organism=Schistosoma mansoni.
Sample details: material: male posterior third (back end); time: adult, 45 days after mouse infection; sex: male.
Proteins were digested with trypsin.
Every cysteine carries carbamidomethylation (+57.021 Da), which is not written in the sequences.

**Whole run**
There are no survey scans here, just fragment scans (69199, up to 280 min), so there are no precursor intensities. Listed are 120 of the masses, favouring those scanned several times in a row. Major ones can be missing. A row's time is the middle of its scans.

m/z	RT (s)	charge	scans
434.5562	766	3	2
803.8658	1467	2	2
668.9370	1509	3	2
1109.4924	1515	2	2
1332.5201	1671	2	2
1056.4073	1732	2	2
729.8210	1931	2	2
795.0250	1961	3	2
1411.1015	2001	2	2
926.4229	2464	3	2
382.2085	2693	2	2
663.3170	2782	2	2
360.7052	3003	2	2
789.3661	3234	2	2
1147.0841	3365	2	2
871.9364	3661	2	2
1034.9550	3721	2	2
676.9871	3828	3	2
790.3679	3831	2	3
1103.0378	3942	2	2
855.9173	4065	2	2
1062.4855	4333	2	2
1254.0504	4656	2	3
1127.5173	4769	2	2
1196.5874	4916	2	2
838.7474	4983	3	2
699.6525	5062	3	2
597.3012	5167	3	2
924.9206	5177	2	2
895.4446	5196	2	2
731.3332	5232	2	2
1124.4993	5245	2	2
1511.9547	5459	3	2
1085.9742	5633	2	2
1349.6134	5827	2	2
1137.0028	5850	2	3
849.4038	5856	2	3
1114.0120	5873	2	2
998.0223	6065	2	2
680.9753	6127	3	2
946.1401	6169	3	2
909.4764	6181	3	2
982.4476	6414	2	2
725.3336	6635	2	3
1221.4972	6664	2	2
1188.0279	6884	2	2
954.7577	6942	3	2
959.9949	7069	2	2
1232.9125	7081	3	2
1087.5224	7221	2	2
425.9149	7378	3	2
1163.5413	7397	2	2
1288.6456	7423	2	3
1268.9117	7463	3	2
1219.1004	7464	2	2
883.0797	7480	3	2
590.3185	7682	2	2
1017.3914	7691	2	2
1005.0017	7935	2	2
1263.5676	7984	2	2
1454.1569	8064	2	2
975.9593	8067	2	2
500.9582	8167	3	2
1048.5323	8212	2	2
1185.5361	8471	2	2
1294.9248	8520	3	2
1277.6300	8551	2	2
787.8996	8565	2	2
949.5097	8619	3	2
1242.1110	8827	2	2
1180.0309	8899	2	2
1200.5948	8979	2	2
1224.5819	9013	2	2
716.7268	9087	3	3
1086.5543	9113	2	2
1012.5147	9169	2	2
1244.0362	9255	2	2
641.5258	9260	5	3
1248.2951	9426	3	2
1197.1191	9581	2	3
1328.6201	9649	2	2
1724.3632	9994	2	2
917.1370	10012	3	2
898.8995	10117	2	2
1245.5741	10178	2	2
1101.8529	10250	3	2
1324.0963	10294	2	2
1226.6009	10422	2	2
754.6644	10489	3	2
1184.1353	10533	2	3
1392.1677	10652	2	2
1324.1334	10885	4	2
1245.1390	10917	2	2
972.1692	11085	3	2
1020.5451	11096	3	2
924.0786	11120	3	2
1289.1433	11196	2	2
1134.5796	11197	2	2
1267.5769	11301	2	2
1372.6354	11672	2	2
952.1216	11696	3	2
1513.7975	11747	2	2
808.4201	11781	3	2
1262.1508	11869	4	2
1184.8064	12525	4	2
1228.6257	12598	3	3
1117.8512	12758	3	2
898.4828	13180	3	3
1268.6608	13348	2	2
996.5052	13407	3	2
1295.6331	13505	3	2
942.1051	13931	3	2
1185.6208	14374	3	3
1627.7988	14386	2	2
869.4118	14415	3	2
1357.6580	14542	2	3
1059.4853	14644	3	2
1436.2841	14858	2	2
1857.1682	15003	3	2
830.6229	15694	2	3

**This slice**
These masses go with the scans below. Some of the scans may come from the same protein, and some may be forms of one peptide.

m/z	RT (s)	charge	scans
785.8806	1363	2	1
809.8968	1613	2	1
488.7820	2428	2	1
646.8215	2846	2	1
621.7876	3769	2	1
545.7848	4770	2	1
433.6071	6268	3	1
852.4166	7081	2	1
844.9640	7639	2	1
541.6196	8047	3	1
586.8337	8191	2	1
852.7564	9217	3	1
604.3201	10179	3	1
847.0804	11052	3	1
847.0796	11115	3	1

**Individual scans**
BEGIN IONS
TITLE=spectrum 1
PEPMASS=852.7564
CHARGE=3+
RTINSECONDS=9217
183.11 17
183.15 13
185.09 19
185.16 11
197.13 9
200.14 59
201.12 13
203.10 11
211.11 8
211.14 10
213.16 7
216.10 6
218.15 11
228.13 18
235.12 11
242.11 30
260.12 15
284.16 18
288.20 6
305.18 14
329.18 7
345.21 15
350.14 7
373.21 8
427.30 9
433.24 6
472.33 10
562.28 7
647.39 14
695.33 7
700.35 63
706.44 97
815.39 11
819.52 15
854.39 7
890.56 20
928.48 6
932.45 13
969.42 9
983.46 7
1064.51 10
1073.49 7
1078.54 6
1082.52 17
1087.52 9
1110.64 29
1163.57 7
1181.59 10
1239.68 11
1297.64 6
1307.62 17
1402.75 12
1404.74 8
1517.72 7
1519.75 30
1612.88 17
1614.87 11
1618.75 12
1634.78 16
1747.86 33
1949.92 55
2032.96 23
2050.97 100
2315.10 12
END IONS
What each peak is:
700.35: y6
815.39: y7 +D
2315.10: y20
1297.64: b12-NH3
Hits:
#1 QLFGDCGRPLVAWQIDPFGHSR [60%]
#2 other [40%]

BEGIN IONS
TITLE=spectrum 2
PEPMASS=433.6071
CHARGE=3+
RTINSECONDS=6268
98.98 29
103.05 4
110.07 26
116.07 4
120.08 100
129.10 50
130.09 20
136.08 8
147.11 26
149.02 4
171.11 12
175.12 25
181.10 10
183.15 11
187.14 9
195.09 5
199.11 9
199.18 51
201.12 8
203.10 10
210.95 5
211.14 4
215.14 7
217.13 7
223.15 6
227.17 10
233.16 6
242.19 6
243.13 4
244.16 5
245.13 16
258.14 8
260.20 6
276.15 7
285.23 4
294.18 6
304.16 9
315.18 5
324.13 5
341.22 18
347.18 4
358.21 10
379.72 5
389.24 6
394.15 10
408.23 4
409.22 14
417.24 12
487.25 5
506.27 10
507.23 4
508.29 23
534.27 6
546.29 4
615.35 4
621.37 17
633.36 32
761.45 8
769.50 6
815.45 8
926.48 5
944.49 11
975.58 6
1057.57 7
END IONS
What each peak is:
147.11: y1 +K
276.15: y2 +E
389.24: y3 +I
633.36: y5 +PF
761.45: y6 +K
975.58: y8 +TL
227.17: b2 +LL
129.10: y1-H2O
130.09: y1-NH3
258.14: y2-H2O
615.35: y5-H2O
199.18: a2
358.21: PFI internal
487.25: PFIE internal
120.08: Imm-F
Hits:
#1 LLPTLKPFIEK [99%]

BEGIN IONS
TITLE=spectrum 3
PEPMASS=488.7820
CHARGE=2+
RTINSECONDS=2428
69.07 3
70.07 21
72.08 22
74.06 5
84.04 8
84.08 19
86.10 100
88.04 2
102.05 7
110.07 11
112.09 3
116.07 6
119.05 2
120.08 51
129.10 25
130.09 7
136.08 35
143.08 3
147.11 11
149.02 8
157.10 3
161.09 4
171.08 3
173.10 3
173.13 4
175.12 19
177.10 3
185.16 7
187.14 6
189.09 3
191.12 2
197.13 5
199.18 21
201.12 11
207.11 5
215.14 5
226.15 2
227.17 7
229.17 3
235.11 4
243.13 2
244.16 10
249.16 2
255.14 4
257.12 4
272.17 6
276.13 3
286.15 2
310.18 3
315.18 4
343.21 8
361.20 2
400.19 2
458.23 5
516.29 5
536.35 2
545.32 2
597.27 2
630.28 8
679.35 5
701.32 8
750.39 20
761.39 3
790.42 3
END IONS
What each peak is:
175.12: y1 +R
516.29: y4 +VNQ
679.35: y5 +Y
750.39: y6 +A
227.17: b2 +LI
286.15: y2-NH3
400.19: y3-NH3
199.18: a2
207.11: AY-CO internal
235.11: AY internal
72.08: Imm-V
84.04: Imm-Q-NH3
86.10: Imm-L/I
112.09: Imm-R-NH3
136.08: Imm-Y
Hits:
#1 LIAYVNQR [99%]

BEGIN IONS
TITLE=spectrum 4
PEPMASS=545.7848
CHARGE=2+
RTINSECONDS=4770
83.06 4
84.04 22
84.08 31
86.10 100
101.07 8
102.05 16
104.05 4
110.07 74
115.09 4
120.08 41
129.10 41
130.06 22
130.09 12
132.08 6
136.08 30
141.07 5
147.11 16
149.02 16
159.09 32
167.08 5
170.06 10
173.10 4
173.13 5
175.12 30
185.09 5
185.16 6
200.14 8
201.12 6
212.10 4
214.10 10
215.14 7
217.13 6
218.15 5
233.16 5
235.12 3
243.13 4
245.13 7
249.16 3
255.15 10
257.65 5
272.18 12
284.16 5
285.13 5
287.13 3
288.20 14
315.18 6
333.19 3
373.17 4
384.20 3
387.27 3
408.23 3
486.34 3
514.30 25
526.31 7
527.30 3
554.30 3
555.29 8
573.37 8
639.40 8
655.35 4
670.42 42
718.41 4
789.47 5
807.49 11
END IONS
What each peak is:
147.11: y1 +K
218.15: y2 +A
718.41: y7
373.17: b2 +WW
129.10: y1-H2O
130.09: y1-NH3
200.14: y2-H2O
201.12: y2-NH3
287.13: TGQ internal
84.04: Imm-Q-NH3
84.08: Imm-K-NH3
86.10: Imm-L/I
101.07: Imm-Q
159.09: Imm-W
Hits:
#1 WWTGQTLAK [90%]

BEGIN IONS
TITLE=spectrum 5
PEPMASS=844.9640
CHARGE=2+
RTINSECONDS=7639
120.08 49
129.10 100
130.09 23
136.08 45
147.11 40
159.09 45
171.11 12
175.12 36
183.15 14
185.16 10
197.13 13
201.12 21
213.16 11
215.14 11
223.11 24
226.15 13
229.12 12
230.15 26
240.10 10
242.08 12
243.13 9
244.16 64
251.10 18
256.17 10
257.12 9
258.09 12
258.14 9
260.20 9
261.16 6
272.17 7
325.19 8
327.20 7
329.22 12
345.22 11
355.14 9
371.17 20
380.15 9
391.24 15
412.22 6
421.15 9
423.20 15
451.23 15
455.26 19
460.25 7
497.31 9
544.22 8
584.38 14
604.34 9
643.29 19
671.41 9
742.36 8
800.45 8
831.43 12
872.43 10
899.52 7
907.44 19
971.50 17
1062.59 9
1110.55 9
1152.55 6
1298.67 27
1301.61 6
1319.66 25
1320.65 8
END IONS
What each peak is:
147.11: y1 +K
244.16: y2 +P
391.24: y3 +F
604.34: y5 +NV
230.15: b2 +TK
329.22: b3 +V
872.43: b8
971.50: b9 +V
129.10: y1-H2O
130.09: y1-NH3
226.15: y2-H2O
327.20: VLN internal
120.08: Imm-F
Hits:
#1 TKVDGEELVLNVFPK with an M+1 precursor [85%]
#2 TKVDGEELVLN[Deamidated]VFPK [15%]
Deamidation and a 13C precursor both add about 1 Da.

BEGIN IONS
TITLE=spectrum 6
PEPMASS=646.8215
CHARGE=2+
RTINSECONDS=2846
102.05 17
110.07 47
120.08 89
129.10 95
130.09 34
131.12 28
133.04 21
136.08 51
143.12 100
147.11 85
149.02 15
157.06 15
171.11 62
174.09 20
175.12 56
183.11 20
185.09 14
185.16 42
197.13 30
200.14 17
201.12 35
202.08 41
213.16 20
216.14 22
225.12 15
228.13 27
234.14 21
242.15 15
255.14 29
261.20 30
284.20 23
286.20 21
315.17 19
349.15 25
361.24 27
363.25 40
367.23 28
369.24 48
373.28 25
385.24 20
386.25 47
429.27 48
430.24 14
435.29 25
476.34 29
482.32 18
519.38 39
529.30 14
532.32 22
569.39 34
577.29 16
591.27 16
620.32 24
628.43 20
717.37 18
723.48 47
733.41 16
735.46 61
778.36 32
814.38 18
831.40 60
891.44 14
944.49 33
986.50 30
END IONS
What each peak is:
175.12: y1 +R
717.37: y6
831.40: y7 +N
944.49: y8 +I
202.08: b2 +NS
349.15: b3 +F
814.38: y7-NH3
174.09: a2
120.08: Imm-F
Hits:
#1 NSFINNNSINR [99%]

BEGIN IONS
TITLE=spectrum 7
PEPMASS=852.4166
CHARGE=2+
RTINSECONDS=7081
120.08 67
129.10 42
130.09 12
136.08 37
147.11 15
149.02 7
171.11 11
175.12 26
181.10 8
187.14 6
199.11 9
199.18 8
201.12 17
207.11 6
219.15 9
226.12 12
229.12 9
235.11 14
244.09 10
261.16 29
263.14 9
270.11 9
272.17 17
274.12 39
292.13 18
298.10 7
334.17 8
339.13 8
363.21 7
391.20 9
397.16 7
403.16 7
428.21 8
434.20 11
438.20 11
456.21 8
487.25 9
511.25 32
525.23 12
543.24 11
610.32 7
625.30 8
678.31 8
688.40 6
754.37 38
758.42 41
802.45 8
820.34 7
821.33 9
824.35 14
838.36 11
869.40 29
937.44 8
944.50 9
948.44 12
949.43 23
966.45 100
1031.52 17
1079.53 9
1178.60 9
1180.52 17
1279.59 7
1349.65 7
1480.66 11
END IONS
What each peak is:
147.11: y1 +K
261.16: y2 +N
511.25: y4 +SY
610.32: y5 +V
754.37: y7 +GS
869.40: y8 +N[Deamidated]
966.45: y9 +P
1079.53: y10 +L
292.13: b3 +GSF
391.20: b4 +V
625.30: b6 +YA
129.10: y1-H2O
130.09: y1-NH3
948.44: y9-H2O
949.43: y9-NH3
274.12: b3-H2O
363.21: a4
207.11: SF-CO internal
235.11: SF internal
263.14: VY internal
270.11: PN[Deamidated]G internal
334.17: SFV internal
456.21: PN[Deamidated]GSV internal
543.24: PN[Deamidated]GSVS internal
120.08: Imm-F
136.08: Imm-Y
Hits:
#1 GSFVYALPN[Deamidated]GSVSYNK [99%]

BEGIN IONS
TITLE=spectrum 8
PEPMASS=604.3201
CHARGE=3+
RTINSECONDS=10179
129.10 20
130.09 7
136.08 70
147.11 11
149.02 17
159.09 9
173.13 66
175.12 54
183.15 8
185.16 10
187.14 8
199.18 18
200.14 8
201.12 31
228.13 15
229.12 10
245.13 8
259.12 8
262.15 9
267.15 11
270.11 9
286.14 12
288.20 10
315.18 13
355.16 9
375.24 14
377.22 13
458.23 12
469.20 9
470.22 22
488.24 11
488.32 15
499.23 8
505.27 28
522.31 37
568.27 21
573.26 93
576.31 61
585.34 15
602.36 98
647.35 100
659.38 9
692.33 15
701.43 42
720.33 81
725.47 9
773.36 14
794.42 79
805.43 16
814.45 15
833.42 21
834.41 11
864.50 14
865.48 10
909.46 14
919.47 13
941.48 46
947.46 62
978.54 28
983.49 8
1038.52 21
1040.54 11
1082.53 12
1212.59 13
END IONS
What each peak is:
175.12: y1 +R
262.15: y2 +S
375.24: y3 +I
488.32: y4 +L
602.36: y5 +N
701.43: y6 +V
864.50: y7 +Y
978.54: y8 +N
458.23: b4
573.26: b5 +D
720.33: b6 +F
833.42: b7 +L
947.46: b8 +N
245.13: y2-NH3
585.34: y5-NH3
805.43: a7
919.47: a8
173.13: IS-CO internal
200.14: LN-CO internal
201.12: IS internal
228.13: LN internal
136.08: Imm-Y
Hits:
#1 SRVDDFLNYVNLISR [99%]

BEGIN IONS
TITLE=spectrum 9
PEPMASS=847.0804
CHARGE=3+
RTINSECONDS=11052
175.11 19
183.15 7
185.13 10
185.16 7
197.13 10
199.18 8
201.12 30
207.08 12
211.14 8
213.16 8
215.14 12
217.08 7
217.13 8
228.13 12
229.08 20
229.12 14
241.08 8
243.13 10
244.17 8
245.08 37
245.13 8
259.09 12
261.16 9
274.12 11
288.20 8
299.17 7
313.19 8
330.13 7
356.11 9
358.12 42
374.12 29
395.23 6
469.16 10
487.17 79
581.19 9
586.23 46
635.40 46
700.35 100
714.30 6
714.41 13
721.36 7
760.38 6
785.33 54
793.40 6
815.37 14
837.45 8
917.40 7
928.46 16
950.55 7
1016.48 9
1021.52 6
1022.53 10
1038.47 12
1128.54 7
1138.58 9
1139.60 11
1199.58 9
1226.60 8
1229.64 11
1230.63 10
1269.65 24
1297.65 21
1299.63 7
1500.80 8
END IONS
What each peak is:
700.35: y6
815.37: y7 +D
928.46: y8 +I
917.40: b8
1226.60: b11 +PLV
1297.65: b12 +A
245.13: y2-NH3
197.13: a2
Hits:
#1 [Gln->pyro-Glu]-QLFGDCGRPLVAWQIDPFGHSR [90%]

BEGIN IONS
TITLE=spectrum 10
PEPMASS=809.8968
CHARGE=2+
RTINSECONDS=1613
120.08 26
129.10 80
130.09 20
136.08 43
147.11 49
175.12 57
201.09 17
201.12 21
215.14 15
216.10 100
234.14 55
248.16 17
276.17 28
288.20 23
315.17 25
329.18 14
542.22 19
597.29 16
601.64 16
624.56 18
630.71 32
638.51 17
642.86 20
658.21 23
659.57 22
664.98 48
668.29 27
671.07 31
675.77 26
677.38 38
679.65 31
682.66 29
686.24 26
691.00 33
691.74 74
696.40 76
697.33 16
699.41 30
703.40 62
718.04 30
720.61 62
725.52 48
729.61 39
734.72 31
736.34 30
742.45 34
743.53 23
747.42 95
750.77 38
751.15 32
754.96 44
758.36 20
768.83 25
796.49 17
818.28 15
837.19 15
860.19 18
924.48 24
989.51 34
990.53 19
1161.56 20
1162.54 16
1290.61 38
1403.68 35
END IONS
What each peak is:
147.11: y1 +K
248.16: y2 +T
989.51: y9
1161.56: y11 +GD
1290.61: y12 +E
1403.68: y13 +L
216.10: b2 +SQ
329.18: b3 +L
129.10: y1-H2O
130.09: y1-NH3
Hits:
#1 SQLEGDARPGMTQTK [90%]

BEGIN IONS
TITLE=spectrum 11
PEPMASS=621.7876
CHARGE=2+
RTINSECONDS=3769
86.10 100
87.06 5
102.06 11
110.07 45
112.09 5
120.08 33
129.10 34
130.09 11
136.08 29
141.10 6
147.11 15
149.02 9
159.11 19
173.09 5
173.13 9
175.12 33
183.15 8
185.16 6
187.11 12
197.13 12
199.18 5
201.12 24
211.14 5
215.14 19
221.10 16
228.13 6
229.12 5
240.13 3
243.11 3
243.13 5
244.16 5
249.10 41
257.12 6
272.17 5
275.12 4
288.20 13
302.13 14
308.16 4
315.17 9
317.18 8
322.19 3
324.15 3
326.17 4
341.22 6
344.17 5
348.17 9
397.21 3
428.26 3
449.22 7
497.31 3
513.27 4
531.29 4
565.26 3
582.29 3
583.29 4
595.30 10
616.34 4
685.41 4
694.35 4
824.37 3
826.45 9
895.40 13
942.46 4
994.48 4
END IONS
What each peak is:
175.12: y1 +R
595.30: y4 +YAW
824.37: y6 +ND
895.40: y7 +A
994.48: y8 +V
249.10: b2 +[Gln->pyro-Glu]-QH
348.17: b3 +V
344.17: y2-NH3
221.10: a2
87.06: Imm-N
110.07: Imm-H
112.09: Imm-R-NH3
136.08: Imm-Y
Hits:
#1 [Gln->pyro-Glu]-QHVANDYAWR [99%]

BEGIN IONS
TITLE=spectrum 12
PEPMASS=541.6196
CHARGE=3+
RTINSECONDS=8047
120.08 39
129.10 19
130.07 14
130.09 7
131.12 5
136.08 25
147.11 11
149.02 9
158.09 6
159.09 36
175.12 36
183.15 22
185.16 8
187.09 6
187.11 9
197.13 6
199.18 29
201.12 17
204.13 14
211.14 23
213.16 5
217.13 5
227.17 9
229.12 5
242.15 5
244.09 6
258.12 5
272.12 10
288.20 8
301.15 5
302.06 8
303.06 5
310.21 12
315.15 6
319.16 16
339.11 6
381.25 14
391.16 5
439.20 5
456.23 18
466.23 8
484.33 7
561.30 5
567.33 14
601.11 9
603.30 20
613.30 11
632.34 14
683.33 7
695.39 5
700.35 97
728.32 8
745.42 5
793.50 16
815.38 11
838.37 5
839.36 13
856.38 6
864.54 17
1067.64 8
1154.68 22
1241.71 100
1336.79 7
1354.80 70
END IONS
Compared with scan 9, the neutral mass is about 916.38 Da lighter. Recurring here: that scan's y6 and y7. Moved by the same mass: that scan's b11 to 310.21 (b3 here).
What each peak is:
175.12: y1 +R
456.23: y4 +GHS
603.30: y5 +F
700.35: y6 +P
815.38: y7 +D
211.14: b2 +PL
310.21: b3 +V
381.25: b4 +A
567.33: b5 +W
695.39: b6 +Q
158.09: y1-NH3
439.20: y4-NH3
683.33: y6-NH3
613.30: y10-NH3^2+
183.15: a2
120.08: Imm-F
159.09: Imm-W
Hits:
#1 PLVAWQIDPFGHSR [99%]

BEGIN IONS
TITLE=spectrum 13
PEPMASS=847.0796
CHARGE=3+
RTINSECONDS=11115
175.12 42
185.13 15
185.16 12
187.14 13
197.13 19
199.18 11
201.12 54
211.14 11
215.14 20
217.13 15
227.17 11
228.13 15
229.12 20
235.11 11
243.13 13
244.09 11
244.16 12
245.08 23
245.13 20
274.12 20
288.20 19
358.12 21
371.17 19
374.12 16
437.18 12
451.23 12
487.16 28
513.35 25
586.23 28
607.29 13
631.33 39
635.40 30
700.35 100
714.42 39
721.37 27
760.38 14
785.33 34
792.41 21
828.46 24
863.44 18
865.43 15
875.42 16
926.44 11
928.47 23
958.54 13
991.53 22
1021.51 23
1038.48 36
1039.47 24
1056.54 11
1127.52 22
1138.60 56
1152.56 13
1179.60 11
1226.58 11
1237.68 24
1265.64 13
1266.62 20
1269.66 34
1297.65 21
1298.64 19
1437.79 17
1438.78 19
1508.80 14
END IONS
Same precursor as scan 9. Recurring here: that scan's b11, b12, y6 and y8.
What each peak is:
175.12: y1 +R
700.35: y6
928.47: y8 +ID
1056.54: y9 +Q
1127.52: b10
1226.58: b11 +V
1297.65: b12 +A
245.13: y2-NH3
197.13: a2
Hits:
#1 [Gln->pyro-Glu]-QLFGDCGRPLVAWQIDPFGHSR [90%]

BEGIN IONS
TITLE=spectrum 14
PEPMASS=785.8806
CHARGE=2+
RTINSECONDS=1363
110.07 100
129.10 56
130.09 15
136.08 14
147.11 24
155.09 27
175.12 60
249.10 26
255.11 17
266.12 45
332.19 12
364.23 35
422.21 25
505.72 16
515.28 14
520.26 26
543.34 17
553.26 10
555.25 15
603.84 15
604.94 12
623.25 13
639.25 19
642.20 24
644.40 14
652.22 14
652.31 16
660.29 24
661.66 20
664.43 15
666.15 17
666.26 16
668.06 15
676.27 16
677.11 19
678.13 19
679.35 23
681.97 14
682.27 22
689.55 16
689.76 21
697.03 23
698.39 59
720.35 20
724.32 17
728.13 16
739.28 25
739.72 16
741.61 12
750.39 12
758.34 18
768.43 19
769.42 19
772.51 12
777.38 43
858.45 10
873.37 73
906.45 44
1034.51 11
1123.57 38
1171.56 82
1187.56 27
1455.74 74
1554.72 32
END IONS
What each peak is:
175.12: y1 +R
698.39: y6
1455.74: y14
758.34: b8
873.37: b9 +D
505.72: b10^2+ +H
555.25: b11^2+ +V
255.11: b2-NH3
110.07: Imm-H
Hits:
#1 DRDTAAAGDHVSSIR [90%]

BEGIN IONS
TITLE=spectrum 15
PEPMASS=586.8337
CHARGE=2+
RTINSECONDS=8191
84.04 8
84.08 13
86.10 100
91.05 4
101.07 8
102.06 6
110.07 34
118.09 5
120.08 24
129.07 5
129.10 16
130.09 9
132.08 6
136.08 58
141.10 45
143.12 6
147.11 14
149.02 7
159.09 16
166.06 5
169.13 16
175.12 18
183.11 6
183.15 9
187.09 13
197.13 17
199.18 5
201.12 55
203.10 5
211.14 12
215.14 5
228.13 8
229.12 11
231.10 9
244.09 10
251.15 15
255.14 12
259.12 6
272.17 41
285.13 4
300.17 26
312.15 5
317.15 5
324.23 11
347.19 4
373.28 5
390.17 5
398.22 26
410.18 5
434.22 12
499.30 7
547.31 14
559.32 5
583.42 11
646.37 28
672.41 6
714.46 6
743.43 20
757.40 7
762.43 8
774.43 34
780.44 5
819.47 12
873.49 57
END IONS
What each peak is:
175.12: y1 +R
272.17: y2 +P
499.30: y4 +NI
646.37: y5 +F
774.43: y6 +Q
873.49: y7 +V
300.17: b2 +LW
255.14: y2-NH3
757.40: y6-NH3
390.17: QFN internal
84.04: Imm-Q-NH3
86.10: Imm-L/I
101.07: Imm-Q
120.08: Imm-F
159.09: Imm-W
Hits:
#1 LWVQFNIPR [99%]
Another precursor seems to contribute: IHFPLATYAPVISAEK (3+), giving y1 147.11, b2 251.15, y3 347.19, b3 398.22, y4 434.22, y5 547.31, y7 743.43, b7 780.44

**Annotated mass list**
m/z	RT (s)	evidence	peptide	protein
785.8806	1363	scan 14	DRDTAAAGDHVSSIR	XPG_I_2 domain-containing protein (A0A3Q0KCM9)
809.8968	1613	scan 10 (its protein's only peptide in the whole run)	SQLEGDARPGMTQTK	Luc7-like protein 3 (C4Q5Y3) (rests on one peptide)
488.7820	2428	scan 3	LIAYVNQR	Alpha-mannosidase (A0A3Q0KLW3)
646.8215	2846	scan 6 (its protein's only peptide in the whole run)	NSFINNNSINR	Velvet domain-containing protein (A0A3Q0KPJ5) (rests on one peptide)
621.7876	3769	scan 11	[Gln->pyro-Glu]-QHVANDYAWR	Alpha-mannosidase (A0A3Q0KLW3)
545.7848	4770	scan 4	WWTGQTLAK	Alpha-mannosidase (A0A3Q0KLW3)
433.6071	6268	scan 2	LLPTLKPFIEK	Alpha-mannosidase (A0A3Q0KLW3)
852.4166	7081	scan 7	GSFVYALPN[Deamidated]GSVSYNK	PA28-gamma
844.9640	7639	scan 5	TKVDGEELVLNVFPK with an M+1 precursor	PA28-gamma
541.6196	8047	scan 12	PLVAWQIDPFGHSR	Alpha-mannosidase (A0A3Q0KLW3)
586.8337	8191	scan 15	LWVQFNIPR	PA28-gamma
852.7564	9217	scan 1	QLFGDCGRPLVAWQIDPFGHSR (uncertain)	Alpha-mannosidase (A0A3Q0KLW3), if the peptide is right
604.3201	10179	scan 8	SRVDDFLNYVNLISR	Alpha-mannosidase (A0A3Q0KLW3)
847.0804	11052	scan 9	[Gln->pyro-Glu]-QLFGDCGRPLVAWQIDPFGHSR	Alpha-mannosidase (A0A3Q0KLW3)
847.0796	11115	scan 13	[Gln->pyro-Glu]-QLFGDCGRPLVAWQIDPFGHSR	Alpha-mannosidase (A0A3Q0KLW3)

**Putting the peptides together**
- Scans 2, 3, 4, 8, 9, 11, 12 and 13: 7 peptides of Alpha-mannosidase (A0A3Q0KLW3). These scans cover residues 126-134, 180-201, 290-304, 334-341, 463-472 and 491-501 of its 1159 residues. Scan 1 may belong here too.
- Scans 5, 7 and 15: 3 peptides of Proteasome activator PA28-gamma (PA28-gamma, C1LZ83). These scans cover residues 15-29, 94-109 and 134-142 of its 250 residues.